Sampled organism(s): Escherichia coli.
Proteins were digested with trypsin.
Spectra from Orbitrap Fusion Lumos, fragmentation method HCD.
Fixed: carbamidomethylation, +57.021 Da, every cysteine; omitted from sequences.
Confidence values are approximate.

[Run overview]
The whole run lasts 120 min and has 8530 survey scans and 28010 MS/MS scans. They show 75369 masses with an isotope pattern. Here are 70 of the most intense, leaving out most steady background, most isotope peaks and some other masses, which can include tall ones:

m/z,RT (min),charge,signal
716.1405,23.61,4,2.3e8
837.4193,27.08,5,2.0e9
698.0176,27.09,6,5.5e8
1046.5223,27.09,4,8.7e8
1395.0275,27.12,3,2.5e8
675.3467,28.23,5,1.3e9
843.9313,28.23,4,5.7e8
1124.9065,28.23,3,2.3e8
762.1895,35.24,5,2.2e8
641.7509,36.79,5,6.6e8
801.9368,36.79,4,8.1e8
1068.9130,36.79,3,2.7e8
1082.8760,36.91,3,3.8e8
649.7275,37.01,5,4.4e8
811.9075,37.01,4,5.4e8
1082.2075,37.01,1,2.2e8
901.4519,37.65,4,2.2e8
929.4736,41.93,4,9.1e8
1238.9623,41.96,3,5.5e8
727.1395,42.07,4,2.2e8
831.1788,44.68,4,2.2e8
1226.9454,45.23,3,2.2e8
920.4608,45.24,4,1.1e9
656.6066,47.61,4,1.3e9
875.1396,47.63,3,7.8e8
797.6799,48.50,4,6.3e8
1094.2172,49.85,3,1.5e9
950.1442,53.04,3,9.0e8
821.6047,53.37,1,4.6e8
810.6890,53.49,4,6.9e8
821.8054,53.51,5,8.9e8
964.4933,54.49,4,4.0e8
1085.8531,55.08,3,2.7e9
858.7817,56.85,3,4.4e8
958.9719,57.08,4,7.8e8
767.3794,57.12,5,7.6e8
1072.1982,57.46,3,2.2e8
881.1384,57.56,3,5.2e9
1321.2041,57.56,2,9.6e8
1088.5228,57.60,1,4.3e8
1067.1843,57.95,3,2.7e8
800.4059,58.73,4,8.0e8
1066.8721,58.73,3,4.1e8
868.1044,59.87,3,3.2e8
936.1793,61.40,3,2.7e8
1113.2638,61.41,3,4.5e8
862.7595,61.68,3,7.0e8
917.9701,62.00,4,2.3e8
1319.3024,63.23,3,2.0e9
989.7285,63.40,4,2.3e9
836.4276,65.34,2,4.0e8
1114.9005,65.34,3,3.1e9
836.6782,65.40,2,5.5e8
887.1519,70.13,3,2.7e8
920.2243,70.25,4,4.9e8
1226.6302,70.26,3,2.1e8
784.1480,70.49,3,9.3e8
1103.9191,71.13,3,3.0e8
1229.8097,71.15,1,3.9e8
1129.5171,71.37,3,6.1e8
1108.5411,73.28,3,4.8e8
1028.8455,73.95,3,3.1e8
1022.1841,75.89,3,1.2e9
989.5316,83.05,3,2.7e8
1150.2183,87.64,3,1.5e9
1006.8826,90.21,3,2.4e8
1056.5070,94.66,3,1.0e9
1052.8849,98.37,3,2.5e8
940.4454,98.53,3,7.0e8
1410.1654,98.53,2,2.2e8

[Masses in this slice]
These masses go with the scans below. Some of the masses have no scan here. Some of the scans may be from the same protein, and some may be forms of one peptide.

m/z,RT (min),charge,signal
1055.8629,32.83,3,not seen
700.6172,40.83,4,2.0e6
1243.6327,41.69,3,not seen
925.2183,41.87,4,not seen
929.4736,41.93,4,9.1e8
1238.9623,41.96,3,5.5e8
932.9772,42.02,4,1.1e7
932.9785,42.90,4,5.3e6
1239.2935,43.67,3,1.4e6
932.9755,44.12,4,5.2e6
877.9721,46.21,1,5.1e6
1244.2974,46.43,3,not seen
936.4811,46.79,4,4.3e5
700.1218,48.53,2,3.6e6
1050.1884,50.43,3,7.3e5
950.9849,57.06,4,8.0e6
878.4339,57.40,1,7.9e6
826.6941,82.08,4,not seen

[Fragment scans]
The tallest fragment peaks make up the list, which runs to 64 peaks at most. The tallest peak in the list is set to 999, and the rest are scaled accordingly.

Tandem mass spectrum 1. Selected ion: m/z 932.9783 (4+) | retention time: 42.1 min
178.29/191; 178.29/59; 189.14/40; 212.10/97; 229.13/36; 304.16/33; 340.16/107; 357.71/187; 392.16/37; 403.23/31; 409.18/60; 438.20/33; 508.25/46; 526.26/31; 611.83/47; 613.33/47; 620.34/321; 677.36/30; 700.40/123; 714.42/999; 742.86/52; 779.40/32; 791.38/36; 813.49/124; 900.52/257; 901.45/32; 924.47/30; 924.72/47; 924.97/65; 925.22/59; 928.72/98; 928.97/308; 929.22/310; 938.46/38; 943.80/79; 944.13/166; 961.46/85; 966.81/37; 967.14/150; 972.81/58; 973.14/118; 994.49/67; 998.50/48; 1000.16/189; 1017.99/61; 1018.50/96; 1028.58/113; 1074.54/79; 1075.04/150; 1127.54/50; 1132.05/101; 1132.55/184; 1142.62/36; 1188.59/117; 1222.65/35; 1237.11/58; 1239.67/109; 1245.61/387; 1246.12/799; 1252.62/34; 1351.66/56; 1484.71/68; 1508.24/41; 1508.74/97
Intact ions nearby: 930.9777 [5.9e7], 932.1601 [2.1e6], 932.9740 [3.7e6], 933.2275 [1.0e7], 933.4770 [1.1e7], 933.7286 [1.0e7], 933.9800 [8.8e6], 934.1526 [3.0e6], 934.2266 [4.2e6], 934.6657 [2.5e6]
Assignment: GVSFEIEHVEKDNPPQDLIDLNPNQSVPTLVDR[+14.0157] - low, 60% or GVSFEIEHVEKDNPPQDLIDLNPNQSVPTLVD[+14.0157]R - very low, 30%
Source protein: Stringent starvation protein A (sspA, P0ACA5)
Annotated peaks, assuming the first:
| m/z | ion |
|---|---|
| 189.14 | y1 |
| 212.10 | int. NP |
| 304.16 | y2 |
| 340.16 | int. PNQ |
| 357.71 | y6 2+ |
| 403.23 | y3 |
| 438.20 | int. PPQD |
| 526.26 | int. PNQSV |
| 611.83 | y11-NH3 2+ |
| 620.34 | y11 2+ |
| 677.36 | y12 2+ |
| 714.42 | y6 |
| 742.86 | b13 2+ |
| 791.38 | b14 2+ |
| 813.49 | y7 |
| 900.52 | y8 |
| 928.72 | parent-NH3 4+ |
| 928.97 | parent-NH3 4+ M+1 |
| 929.22 | parent-NH3 4+ M+2 |
| 943.80 | b25 3+ |
| 944.13 | b25 3+ M+1 |
| 961.46 | b17 2+ |
| 972.81 | b26 3+ |
| 973.14 | b26 3+ M+1 |
| 998.50 | b9 |
| 1017.99 | b18 2+ |
| 1018.50 | b18 2+ M+1 |
| 1028.58 | y9 |
| 1074.54 | b19 2+ |
| 1075.04 | b19 2+ M+1 |
| 1127.54 | b10 |
| 1132.05 | b20 2+ |
| 1132.55 | b20 2+ M+1 |
| 1142.62 | y10 |
| 1188.59 | b21 2+ |
| 1222.65 | y11-NH3 |
| 1237.11 | b22-NH3 2+ |
| 1239.67 | y11 |
| 1245.61 | b22 2+ |
| 1246.12 | b22 2+ M+1 |
| 1484.71 | b13 |
| 1508.24 | b27 2+ |
| 1508.74 | b27 2+ M+1 |

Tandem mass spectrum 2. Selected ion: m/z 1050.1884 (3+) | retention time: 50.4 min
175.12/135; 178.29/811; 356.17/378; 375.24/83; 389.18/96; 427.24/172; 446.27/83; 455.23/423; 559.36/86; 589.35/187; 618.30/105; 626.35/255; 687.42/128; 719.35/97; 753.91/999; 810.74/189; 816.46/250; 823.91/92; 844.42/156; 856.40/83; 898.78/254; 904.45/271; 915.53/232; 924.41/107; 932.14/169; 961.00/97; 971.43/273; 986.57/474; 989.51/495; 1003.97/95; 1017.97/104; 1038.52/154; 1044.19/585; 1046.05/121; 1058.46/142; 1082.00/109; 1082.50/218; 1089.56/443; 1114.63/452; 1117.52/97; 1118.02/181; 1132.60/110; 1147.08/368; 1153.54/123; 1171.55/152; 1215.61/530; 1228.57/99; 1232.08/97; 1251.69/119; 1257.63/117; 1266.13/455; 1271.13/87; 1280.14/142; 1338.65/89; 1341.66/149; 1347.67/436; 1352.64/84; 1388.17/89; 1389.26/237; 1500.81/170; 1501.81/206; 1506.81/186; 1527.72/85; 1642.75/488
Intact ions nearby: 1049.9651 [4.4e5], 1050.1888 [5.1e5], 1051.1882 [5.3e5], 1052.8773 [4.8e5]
Assignment: [-17.0265]-QIMVYTHDSIGLGEDGPTHQAVEQLASLR - high, 99%
Source protein: Transketolase 2 (tktB, P33570)
Annotated peaks:
| m/z | ion |
|---|---|
| 175.12 | y1 |
| 356.17 | b3 |
| 375.24 | y3 |
| 427.24 | a4 |
| 446.27 | y4 |
| 455.23 | b4 |
| 559.36 | y5 |
| 618.30 | b5 |
| 626.35 | y11 2+ |
| 687.42 | y6 |
| 719.35 | b6 |
| 753.91 | y14 2+ |
| 816.46 | y7 |
| 856.40 | b7 |
| 904.45 | y17 2+ |
| 915.53 | y8 |
| 961.00 | y18 2+ |
| 971.43 | b8 |
| 986.57 | y9 |
| 989.51 | y19 2+ |
| 1017.97 | b19 2+ |
| 1044.19 | parent-H2O 3+ |
| 1046.05 | y20 2+ |
| 1058.46 | b9 |
| 1082.00 | b20 2+ |
| 1082.50 | b20 2+ M+1 |
| 1089.56 | y21 2+ |
| 1114.63 | y10 |
| 1117.52 | b21 2+ |
| 1118.02 | b21 2+ M+1 |
| 1147.08 | y22 2+ |
| 1153.54 | b10-H2O |
| 1171.55 | b10 |
| 1215.61 | y23 2+ |
| 1228.57 | b11 |
| 1251.69 | y11 |
| 1257.63 | y24-NH3 2+ |
| 1266.13 | y24 2+ |
| 1338.65 | y25-H2O 2+ |
| 1341.66 | b12 |
| 1347.67 | y25 2+ |
| 1506.81 | y14 |
| 1527.72 | b14 |
| 1642.75 | b15 |

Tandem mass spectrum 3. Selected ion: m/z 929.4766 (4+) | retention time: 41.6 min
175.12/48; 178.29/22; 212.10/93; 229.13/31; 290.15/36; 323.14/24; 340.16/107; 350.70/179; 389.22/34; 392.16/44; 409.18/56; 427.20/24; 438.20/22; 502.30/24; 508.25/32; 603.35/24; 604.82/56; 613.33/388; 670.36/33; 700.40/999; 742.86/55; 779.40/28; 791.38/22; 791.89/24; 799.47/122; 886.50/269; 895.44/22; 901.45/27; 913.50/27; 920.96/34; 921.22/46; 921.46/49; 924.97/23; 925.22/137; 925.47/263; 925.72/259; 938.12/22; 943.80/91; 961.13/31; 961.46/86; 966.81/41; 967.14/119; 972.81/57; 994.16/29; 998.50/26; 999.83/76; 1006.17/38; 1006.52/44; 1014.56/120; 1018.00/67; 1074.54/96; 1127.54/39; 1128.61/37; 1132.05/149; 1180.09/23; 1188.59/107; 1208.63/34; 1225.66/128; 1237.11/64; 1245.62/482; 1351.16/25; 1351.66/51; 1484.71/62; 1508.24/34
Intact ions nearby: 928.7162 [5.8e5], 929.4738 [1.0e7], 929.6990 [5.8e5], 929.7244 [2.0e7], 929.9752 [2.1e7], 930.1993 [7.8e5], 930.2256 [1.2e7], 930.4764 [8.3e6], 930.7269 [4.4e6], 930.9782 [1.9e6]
Assignment: GVSFEIEHVEKDNPPQDLIDLNPNQSVPTLVDR - high, 99%
Source protein: Stringent starvation protein A (sspA, P0ACA5)
Annotated peaks:
| m/z | ion |
|---|---|
| 175.12 | y1 |
| 212.10 | int. NP |
| 290.15 | y2 |
| 340.16 | int. PNQ |
| 350.70 | y6 2+ |
| 389.22 | y3 |
| 427.20 | int. PNQS |
| 438.20 | int. PPQD |
| 502.30 | y4 |
| 603.35 | y5 |
| 604.82 | y11-NH3 2+ |
| 613.33 | y11 2+ |
| 670.36 | y12 2+ |
| 700.40 | y6 |
| 742.86 | b13 2+ |
| 791.38 | b14 2+ |
| 791.89 | b14 2+ M+1 |
| 799.47 | y7 |
| 886.50 | y8 |
| 924.97 | parent-H2O 4+ |
| 925.22 | parent-NH3 4+ |
| 925.47 | parent-NH3 4+ M+1 |
| 925.72 | parent-NH3 4+ M+2 |
| 943.80 | b25 3+ |
| 961.46 | b17 2+ |
| 972.81 | b26 3+ |
| 998.50 | b9 |
| 1014.56 | y9 |
| 1018.00 | b18 2+ |
| 1074.54 | b19 2+ |
| 1127.54 | b10 |
| 1128.61 | y10 |
| 1132.05 | b20 2+ |
| 1180.09 | b21-NH3 2+ |
| 1188.59 | b21 2+ |
| 1208.63 | y11-NH3 |
| 1225.66 | y11 |
| 1237.11 | b22-NH3 2+ |
| 1245.62 | b22 2+ |
| 1351.16 | b24 2+ |
| 1351.66 | b24 2+ M+1 |
| 1484.71 | b13 |
| 1508.24 | b27 2+ |

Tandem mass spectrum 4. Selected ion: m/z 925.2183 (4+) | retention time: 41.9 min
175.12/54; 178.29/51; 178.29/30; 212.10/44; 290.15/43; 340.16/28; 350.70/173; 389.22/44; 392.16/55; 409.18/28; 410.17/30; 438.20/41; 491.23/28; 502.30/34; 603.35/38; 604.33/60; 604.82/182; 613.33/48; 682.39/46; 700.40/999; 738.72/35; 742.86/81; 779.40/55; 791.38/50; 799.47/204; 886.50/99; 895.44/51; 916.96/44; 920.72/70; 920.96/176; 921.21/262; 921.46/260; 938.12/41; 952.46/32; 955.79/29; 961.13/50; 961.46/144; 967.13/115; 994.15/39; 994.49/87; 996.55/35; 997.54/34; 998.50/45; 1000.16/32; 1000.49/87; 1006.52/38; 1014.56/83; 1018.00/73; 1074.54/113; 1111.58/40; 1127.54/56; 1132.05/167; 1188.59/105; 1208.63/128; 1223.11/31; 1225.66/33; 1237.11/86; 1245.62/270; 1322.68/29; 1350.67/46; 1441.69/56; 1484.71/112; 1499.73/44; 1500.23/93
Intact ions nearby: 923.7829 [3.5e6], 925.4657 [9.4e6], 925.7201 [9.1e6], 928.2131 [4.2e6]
Relative to scan 3, the neutral mass is about 17.03 Da lighter. The peaks in common include scan 3's y3, y4, y5, y6, y6 2+, y7, y8 and y9. Shifted by that mass, divided by the ion's charge: scan 3's b25 3+ to 938.12, b26 3+ to 967.13, b27 2+ to 1499.73, y10 to 1111.58, y11 to 1208.63.
Assignment: GVSFEIEHVEKDNPPQDLIDLNPN[-17.0265]QSVPTLVDR - medium, 70% or anything else - very low, 30%
Source protein: Stringent starvation protein A (sspA, P0ACA5), if the peptide is right
Annotated peaks:
| m/z | ion |
|---|---|
| 175.12 | y1 |
| 212.10 | int. NP |
| 290.15 | y2 |
| 350.70 | y6 2+ |
| 389.22 | y3 |
| 410.17 | int. PN[-17.0265]QS |
| 438.20 | int. PPQD |
| 502.30 | y4 |
| 603.35 | y5 |
| 604.82 | y11 2+ |
| 682.39 | y6-H2O |
| 700.40 | y6 |
| 742.86 | b13 2+ |
| 791.38 | b14 2+ |
| 799.47 | y7 |
| 886.50 | y8 |
| 895.44 | b24 3+ |
| 920.72 | parent-H2O 4+ |
| 920.96 | parent-NH3 4+ |
| 921.21 | parent-NH3 4+ M+1 |
| 921.46 | parent-NH3 4+ M+2 |
| 938.12 | b25 3+ |
| 961.46 | b17 2+ |
| 967.13 | b26 3+ |
| 996.55 | y9-H2O |
| 997.54 | y9-NH3 |
| 998.50 | b9 |
| 1000.16 | b27 3+ |
| 1000.49 | b27 3+ M+1 |
| 1014.56 | y9 |
| 1018.00 | b18 2+ |
| 1074.54 | b19 2+ |
| 1111.58 | y10 |
| 1127.54 | b10 |
| 1132.05 | b20 2+ |
| 1188.59 | b21 2+ |
| 1208.63 | y11 |
| 1237.11 | b22-NH3 2+ |
| 1245.62 | b22 2+ |
| 1322.68 | y12 |
| 1441.69 | b26-NH3 2+ |
| 1484.71 | b13 |
| 1499.73 | b27 2+ |
| 1500.23 | b27 2+ M+1 |

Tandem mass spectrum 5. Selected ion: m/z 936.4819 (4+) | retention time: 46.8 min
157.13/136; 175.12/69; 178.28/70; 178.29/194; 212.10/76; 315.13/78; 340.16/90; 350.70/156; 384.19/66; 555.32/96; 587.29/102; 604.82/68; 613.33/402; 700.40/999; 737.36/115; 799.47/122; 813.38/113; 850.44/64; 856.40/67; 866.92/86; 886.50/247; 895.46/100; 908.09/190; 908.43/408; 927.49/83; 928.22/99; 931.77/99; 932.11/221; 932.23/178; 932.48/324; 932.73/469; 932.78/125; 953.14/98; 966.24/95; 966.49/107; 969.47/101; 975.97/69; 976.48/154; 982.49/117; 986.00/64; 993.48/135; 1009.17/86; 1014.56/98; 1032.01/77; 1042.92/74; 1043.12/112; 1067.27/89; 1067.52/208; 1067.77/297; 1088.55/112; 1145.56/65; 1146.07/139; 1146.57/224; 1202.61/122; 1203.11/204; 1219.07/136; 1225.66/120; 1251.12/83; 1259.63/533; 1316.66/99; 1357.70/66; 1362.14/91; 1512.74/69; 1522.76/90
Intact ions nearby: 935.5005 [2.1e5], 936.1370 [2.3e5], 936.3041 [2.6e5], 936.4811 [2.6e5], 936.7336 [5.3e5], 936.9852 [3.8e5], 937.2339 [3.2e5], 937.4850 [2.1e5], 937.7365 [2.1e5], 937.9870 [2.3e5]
Assignment: no peptide assigned

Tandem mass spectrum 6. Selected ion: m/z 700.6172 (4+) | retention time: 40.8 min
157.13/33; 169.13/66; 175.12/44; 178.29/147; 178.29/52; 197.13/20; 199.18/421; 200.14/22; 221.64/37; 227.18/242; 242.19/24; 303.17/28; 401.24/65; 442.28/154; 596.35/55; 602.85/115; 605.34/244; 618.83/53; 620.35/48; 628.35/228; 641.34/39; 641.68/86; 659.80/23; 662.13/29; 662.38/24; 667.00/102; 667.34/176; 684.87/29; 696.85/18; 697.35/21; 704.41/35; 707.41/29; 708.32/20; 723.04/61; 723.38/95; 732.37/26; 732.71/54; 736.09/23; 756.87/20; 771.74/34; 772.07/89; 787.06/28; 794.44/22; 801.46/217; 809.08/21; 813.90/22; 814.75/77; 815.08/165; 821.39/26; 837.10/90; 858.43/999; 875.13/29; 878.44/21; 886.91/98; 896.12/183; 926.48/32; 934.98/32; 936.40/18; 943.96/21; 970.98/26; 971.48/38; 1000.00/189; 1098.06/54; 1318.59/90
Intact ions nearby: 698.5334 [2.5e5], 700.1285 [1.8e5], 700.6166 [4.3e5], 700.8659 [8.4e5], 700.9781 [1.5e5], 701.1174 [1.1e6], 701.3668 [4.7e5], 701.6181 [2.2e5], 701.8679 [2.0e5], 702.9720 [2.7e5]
Assignment: IIMEYLDERFPHPPLM[+15.9949]PVYPVAR - high, 98%
Source protein: Stringent starvation protein A (sspA, P0ACA5)
Annotated peaks:
| m/z | ion |
|---|---|
| 169.13 | int. PV-CO |
| 175.12 | y1 |
| 197.13 | int. PV |
| 199.18 | a2 |
| 221.64 | y4 2+ |
| 227.18 | b2 |
| 303.17 | y5 2+ |
| 401.24 | y7 2+ |
| 442.28 | y4 |
| 596.35 | y11-CH4SO 2+ |
| 605.34 | y5 |
| 628.35 | y11 2+ |
| 641.34 | y16 3+ |
| 641.68 | y16 3+ M+1 |
| 667.00 | b16 3+ |
| 667.34 | b16 3+ M+1 |
| 704.41 | y6 |
| 732.37 | b18 3+ |
| 732.71 | b18 3+ M+1 |
| 771.74 | y19 3+ |
| 772.07 | y19 3+ M+1 |
| 801.46 | y7 |
| 814.75 | y20 3+ |
| 815.08 | y20 3+ M+1 |
| 858.43 | y21 3+ |
| 878.44 | b7 |
| 896.12 | y22 3+ |
| 926.48 | b15 2+ |
| 1000.00 | b16 2+ |
| 1098.06 | b18 2+ |

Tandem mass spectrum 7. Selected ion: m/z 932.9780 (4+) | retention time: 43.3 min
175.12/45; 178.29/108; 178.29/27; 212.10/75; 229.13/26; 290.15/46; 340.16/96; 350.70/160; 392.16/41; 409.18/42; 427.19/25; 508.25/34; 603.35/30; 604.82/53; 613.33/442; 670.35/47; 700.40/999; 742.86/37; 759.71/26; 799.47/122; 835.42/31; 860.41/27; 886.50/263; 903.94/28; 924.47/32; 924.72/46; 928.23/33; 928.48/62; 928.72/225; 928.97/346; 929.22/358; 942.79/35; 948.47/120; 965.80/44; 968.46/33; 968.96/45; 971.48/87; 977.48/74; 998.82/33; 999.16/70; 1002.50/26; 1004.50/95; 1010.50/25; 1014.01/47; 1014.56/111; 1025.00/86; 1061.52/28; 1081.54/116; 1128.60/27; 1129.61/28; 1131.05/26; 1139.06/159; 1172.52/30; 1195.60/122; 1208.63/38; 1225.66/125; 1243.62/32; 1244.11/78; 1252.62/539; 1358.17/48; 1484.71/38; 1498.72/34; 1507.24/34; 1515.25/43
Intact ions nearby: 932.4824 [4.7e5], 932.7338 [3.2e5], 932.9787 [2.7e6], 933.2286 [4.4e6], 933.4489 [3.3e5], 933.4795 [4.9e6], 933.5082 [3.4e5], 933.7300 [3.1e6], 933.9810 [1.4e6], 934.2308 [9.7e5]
Assignment: unidentified

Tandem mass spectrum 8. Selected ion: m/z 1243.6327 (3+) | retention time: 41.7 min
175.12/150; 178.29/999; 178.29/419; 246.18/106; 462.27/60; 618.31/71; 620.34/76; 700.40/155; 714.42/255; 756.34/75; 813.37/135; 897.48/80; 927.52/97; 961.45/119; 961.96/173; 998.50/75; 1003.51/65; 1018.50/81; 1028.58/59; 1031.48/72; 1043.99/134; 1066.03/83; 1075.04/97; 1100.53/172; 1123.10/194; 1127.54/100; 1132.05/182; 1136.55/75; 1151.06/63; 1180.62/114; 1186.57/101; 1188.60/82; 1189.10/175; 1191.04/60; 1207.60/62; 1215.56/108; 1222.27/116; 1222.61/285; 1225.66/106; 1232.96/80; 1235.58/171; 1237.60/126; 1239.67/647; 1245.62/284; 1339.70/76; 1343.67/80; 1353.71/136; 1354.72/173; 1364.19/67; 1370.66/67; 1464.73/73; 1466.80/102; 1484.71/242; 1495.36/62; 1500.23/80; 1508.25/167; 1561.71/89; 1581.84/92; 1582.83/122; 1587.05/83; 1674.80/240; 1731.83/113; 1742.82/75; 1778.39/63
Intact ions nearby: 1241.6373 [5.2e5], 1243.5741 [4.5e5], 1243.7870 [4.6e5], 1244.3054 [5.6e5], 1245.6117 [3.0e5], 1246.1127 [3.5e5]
Assignment: unknown

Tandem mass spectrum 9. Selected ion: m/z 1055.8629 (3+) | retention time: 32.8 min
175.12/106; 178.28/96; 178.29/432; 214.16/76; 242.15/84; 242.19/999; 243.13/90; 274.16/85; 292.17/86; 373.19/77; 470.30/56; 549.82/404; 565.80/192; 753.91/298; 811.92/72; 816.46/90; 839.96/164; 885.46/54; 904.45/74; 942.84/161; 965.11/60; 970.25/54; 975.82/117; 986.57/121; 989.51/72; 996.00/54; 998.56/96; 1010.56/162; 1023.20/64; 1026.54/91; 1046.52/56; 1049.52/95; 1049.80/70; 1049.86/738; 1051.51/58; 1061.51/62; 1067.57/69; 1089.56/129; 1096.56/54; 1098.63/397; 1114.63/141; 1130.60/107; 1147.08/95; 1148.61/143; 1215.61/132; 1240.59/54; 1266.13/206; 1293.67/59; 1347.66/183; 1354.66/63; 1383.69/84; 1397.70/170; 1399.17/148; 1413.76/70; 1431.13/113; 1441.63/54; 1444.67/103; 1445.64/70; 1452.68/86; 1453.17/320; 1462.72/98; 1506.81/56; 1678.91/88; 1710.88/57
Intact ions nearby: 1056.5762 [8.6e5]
Relative to scan 2, this peptide measures about 17.02 Da heavier. The peaks in common include that scan's y14 2+, y17 2+, y19 2+, y21 2+, y22 2+, y23 2+, y24 2+ and y25 2+. Shifted by that mass: scan 2's b3 to 373.19.
Assignment: QIMVYTHDSIGLGEDGPTHQAVEQLASLR - high, 99%
Source protein: Transketolase 2 (tktB, P33570)
Annotated peaks:
| m/z | ion |
|---|---|
| 175.12 | y1 |
| 214.16 | a2 |
| 242.15 | b2 |
| 373.19 | b3 |
| 753.91 | y14 2+ |
| 816.46 | y7 |
| 904.45 | y17 2+ |
| 986.57 | y9 |
| 989.51 | y19 2+ |
| 1049.86 | parent-H2O 3+ |
| 1089.56 | y21 2+ |
| 1114.63 | y10 |
| 1147.08 | y22 2+ |
| 1215.61 | y23 2+ |
| 1266.13 | y24 2+ |
| 1347.66 | y25 2+ |
| 1397.70 | b13-H2O |
| 1462.72 | y27 2+ |
| 1506.81 | y14 |

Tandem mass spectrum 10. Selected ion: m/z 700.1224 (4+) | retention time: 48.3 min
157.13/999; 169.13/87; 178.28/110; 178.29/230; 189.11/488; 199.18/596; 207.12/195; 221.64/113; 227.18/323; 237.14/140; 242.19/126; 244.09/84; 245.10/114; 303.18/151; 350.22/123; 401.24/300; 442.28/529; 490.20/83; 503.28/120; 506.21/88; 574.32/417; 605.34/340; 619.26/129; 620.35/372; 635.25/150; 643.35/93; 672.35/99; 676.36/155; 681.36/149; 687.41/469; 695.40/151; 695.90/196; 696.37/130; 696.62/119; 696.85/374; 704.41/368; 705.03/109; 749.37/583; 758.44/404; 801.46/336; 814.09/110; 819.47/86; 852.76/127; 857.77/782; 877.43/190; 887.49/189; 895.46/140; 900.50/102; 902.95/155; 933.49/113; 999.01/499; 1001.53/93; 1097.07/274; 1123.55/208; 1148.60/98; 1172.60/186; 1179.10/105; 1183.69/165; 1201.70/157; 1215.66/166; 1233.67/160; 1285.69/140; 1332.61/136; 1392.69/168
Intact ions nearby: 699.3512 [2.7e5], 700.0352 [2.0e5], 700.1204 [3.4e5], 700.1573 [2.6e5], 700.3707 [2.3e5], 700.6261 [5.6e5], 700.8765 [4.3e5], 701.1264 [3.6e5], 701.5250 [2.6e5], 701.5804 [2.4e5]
Assignment: IIME[+14.0157]YLDERFPHPPLMPVYPVAR - very low, 15% or IIMEYLDE[+14.0157]RFPHPPLMPVYPVAR - very low, 15% or IIMEYLDER[+14.0157]FPHPPLMPVYPVAR - very low, 5% or IIMEYLD[+14.0157]ERFPHPPLMPVYPVAR - very low, 5% or anything else - low, 60%
Source protein: Stringent starvation protein A (sspA, P0ACA5), if the peptide is right
Annotated peaks, assuming the first:
| m/z | ion |
|---|---|
| 199.18 | a2 |
| 221.64 | y4 2+ |
| 227.18 | b2 |
| 303.18 | y5 2+ |
| 401.24 | y7 2+ |
| 442.28 | y4 |
| 605.34 | y5 |
| 620.35 | y11 2+ |
| 704.41 | y6 |
| 801.46 | y7 |
| 814.09 | y20 3+ |
| 857.77 | y21 3+ |
| 895.46 | y22 3+ |
| 933.49 | b15 2+ |
| 999.01 | b16 2+ |
| 1097.07 | b18 2+ |

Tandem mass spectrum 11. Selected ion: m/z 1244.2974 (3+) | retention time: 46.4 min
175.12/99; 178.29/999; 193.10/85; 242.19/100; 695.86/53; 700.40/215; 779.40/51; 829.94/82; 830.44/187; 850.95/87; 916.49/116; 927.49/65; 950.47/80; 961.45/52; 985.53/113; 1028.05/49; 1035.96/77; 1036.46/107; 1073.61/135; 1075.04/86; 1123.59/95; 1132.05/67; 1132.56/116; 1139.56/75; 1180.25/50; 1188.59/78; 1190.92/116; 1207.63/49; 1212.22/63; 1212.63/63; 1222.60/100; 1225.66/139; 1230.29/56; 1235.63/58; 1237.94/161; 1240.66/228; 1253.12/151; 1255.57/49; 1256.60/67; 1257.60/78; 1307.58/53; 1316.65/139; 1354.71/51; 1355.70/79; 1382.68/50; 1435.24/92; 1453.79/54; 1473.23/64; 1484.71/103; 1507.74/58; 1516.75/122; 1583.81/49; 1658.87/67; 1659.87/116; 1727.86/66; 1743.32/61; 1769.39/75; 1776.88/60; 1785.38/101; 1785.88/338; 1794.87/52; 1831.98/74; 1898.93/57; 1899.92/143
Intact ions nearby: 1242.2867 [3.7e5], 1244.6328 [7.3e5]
Assignment: unassigned

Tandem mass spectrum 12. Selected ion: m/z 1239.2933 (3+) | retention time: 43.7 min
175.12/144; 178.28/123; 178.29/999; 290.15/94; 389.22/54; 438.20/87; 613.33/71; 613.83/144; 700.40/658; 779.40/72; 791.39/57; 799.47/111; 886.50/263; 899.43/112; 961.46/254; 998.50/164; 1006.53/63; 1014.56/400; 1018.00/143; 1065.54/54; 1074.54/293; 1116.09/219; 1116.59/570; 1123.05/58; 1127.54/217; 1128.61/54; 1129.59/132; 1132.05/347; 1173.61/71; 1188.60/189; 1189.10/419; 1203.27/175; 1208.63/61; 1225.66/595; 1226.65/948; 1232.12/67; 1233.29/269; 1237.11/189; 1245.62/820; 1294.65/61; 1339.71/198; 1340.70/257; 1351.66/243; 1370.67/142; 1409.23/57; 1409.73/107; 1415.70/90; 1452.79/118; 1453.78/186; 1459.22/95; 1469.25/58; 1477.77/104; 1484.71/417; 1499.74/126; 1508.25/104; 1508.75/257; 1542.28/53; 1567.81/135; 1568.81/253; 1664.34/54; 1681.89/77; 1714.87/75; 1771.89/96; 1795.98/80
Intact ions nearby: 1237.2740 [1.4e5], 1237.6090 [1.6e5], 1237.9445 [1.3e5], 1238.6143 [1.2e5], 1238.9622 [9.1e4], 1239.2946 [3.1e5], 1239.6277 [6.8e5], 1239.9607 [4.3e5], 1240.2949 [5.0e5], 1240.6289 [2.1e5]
Relative to scan 3, the neutral mass is about 0.98 Da heavier. Recurring here: that scan's b22 2+, y1, y2, y3, y6, y7, y8 and y9. Shifted by that mass, divided by the ion's charge: that scan's b24 2+ to 1351.66, b27 2+ to 1508.75, y10 to 1129.59, y11 to 1226.65, y11 2+ to 613.83.
Assignment: GVSFEIEHVEKDNPPQDLIDLNPN[+0.9840]QSVPTLVDR - fairly high, 95%
Source protein: Stringent starvation protein A (sspA, P0ACA5)
Annotated peaks:
| m/z | ion |
|---|---|
| 175.12 | y1 |
| 290.15 | y2 |
| 389.22 | y3 |
| 438.20 | int. PPQD |
| 613.83 | y11 2+ |
| 700.40 | y6 |
| 791.39 | b14 2+ |
| 799.47 | y7 |
| 886.50 | y8 |
| 899.43 | b8 |
| 961.46 | b17 2+ |
| 998.50 | b9 |
| 1014.56 | y9 |
| 1018.00 | b18 2+ |
| 1065.54 | b19-H2O 2+ |
| 1074.54 | b19 2+ |
| 1116.59 | y20 2+ |
| 1123.05 | b20-H2O 2+ |
| 1127.54 | b10 |
| 1129.59 | y10 |
| 1132.05 | b20 2+ |
| 1173.61 | y21 2+ |
| 1188.60 | b21 2+ |
| 1189.10 | b21 2+ M+1 |
| 1208.63 | y11-H2O |
| 1226.65 | y11 |
| 1233.29 | parent-H2O 3+ |
| 1237.11 | b22-NH3 2+ |
| 1245.62 | b22 2+ |
| 1340.70 | y12 |
| 1351.66 | b24 2+ |
| 1370.67 | b12 |
| 1409.23 | y25 2+ |
| 1409.73 | y25 2+ M+1 |
| 1415.70 | b25 2+ |
| 1453.78 | y13 |
| 1459.22 | b26 2+ |
| 1469.25 | y26-NH3 2+ |
| 1477.77 | y26 2+ |
| 1484.71 | b13 |
| 1499.74 | b27-H2O 2+ |
| 1508.75 | b27 2+ |
| 1542.28 | y27 2+ |
| 1568.81 | y14 |
| 1664.34 | b30 2+ |
| 1681.89 | y15 |
| 1771.89 | y31-NH3 2+ |

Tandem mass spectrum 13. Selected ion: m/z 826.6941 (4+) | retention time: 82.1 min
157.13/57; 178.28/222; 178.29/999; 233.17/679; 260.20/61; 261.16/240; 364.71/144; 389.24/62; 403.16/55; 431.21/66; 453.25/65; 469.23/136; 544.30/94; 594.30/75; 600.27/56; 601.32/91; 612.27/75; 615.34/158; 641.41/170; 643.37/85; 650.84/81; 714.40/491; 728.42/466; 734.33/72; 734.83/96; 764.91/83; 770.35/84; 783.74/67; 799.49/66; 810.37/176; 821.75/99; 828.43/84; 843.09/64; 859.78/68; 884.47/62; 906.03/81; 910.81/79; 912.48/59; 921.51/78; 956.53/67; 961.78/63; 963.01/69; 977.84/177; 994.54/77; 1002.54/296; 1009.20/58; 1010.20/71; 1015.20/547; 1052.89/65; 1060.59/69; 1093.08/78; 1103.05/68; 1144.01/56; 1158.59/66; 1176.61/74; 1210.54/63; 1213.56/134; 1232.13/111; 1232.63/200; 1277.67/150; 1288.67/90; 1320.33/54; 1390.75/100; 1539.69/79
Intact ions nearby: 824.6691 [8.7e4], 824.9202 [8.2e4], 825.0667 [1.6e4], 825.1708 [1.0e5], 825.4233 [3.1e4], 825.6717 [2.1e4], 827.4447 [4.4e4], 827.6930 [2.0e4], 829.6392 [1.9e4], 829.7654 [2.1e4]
Assignment: FILSNGHASM[+15.9949]LLYSLLHLTGYDLPLEELK - fairly high, 90%
Source protein: Transketolase 2 (tktB, P33570)
Annotated peaks:
| m/z | ion |
|---|---|
| 233.17 | a2 |
| 260.20 | y2 |
| 261.16 | b2 |
| 364.71 | y6 2+ |
| 389.24 | y3 |
| 469.23 | int. PLEE |
| 594.30 | b11 2+ |
| 650.84 | b12 2+ |
| 728.42 | y6 |
| 821.75 | b22 3+ |
| 956.53 | y8 |
| 1002.54 | y17 2+ |
| 1015.20 | y27 3+ |
| 1052.89 | y28 3+ |
| 1093.08 | b20 2+ |
| 1176.61 | y10 |
| 1232.13 | b22 2+ |
| 1232.63 | b22 2+ M+1 |
| 1277.67 | y11 |
| 1288.67 | b23 2+ |
| 1390.75 | y12 |

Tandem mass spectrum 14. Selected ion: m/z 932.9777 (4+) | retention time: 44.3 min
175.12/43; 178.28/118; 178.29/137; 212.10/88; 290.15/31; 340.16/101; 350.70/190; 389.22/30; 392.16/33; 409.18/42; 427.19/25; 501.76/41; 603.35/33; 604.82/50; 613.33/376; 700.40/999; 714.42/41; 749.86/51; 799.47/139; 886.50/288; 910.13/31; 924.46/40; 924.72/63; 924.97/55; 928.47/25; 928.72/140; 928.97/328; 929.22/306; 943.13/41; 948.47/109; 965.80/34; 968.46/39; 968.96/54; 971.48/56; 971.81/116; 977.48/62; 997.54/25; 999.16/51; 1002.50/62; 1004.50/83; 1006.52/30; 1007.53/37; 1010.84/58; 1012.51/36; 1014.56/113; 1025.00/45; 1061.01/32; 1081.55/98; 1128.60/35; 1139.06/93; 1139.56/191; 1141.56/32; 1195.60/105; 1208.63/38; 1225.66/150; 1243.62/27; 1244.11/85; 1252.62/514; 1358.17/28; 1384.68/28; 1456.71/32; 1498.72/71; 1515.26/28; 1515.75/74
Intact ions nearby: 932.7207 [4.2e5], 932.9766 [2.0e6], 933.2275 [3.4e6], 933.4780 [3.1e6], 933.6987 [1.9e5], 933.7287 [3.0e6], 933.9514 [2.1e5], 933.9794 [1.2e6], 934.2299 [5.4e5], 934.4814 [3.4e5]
Assignment: GVSFEIE[+14.0157]HVEKDNPPQDLIDLNPNQSVPTLVDR - low, 40% or GVSFE[+14.0157]IEHVEKDNPPQDLIDLNPNQSVPTLVDR - low, 40% or GVSFEIEHVE[+14.0157]KDNPPQDLIDLNPNQSVPTLVDR - very low, 5% or anything else - very low, 15%
Source protein: Stringent starvation protein A (sspA, P0ACA5)
Annotated peaks, assuming the first:
| m/z | ion |
|---|---|
| 175.12 | y1 |
| 212.10 | int. NP |
| 290.15 | y2 |
| 340.16 | int. PNQ |
| 350.70 | y6 2+ |
| 389.22 | y3 |
| 427.19 | int. PNQS |
| 603.35 | y5 |
| 604.82 | y11-NH3 2+ |
| 613.33 | y11 2+ |
| 700.40 | y6 |
| 749.86 | b13 2+ |
| 799.47 | y7 |
| 886.50 | y8 |
| 928.47 | parent-H2O 4+ |
| 928.72 | parent-NH3 4+ |
| 928.97 | parent-NH3 4+ M+1 |
| 929.22 | parent-NH3 4+ M+2 |
| 948.47 | b25 3+ |
| 968.46 | b17 2+ |
| 968.96 | b17 2+ M+1 |
| 977.48 | b26 3+ |
| 997.54 | y9-NH3 |
| 1012.51 | b9 |
| 1014.56 | y9 |
| 1025.00 | b18 2+ |
| 1081.55 | b19 2+ |
| 1128.60 | y10 |
| 1139.06 | b20 2+ |
| 1139.56 | b20 2+ M+1 |
| 1141.56 | b10 |
| 1195.60 | b21 2+ |
| 1208.63 | y11-NH3 |
| 1225.66 | y11 |
| 1243.62 | b22-H2O 2+ |
| 1244.11 | b22-NH3 2+ |
| 1252.62 | b22 2+ |
| 1358.17 | b24 2+ |
| 1384.68 | b12 |
| 1456.71 | b26-H2O 2+ |
| 1498.72 | b13 |
| 1515.26 | b27 2+ |
| 1515.75 | b27 2+ M+1 |

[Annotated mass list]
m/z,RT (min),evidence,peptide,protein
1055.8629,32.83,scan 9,QIMVYTHDSIGLGEDGPTHQAVEQLASLR,tktB
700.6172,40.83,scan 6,IIMEYLDERFPHPPLM[+15.9949]PVYPVAR,sspA
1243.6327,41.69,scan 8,unassigned,-
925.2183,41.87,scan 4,GVSFEIEHVEKDNPPQDLIDLNPN[-17.0265]QSVPTLVDR (uncertain),"sspA, if the peptide is right"
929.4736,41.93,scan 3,GVSFEIEHVEKDNPPQDLIDLNPNQSVPTLVDR,sspA
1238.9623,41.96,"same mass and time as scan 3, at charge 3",GVSFEIEHVEKDNPPQDLIDLNPNQSVPTLVDR,sspA
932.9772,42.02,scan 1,GVSFEIEHVEKDNPPQDLIDLNPNQSVPTLVDR[+14.0157] (site uncertain),sspA
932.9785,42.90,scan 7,unassigned,-
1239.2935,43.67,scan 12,GVSFEIEHVEKDNPPQDLIDLNPN[+0.9840]QSVPTLVDR,sspA
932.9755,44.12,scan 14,GVSFEIE[+14.0157]HVEKDNPPQDLIDLNPNQSVPTLVDR (site uncertain),sspA
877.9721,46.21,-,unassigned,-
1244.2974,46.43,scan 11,unassigned,-
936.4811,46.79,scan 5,unassigned,-
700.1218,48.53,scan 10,IIME[+14.0157]YLDERFPHPPLMPVYPVAR (only a guess),"sspA, if the peptide is right"
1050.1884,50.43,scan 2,[-17.0265]-QIMVYTHDSIGLGEDGPTHQAVEQLASLR,tktB
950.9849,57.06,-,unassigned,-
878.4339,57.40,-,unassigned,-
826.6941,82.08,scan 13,FILSNGHASM[+15.9949]LLYSLLHLTGYDLPLEELK,tktB

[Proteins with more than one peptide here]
- Scans 1, 3, 6, 12 and 14: 2 peptides of Stringent starvation protein A (sspA, P0ACA5). These scans cover residues 33-65 and 74-96 of its 212 residues. Scans 4 and 10 may belong here too.
- Scans 2, 9 and 13: 2 peptides of Transketolase 2 (tktB, P33570). These scans cover residues 59-87 and 454-482 of its 667 residues.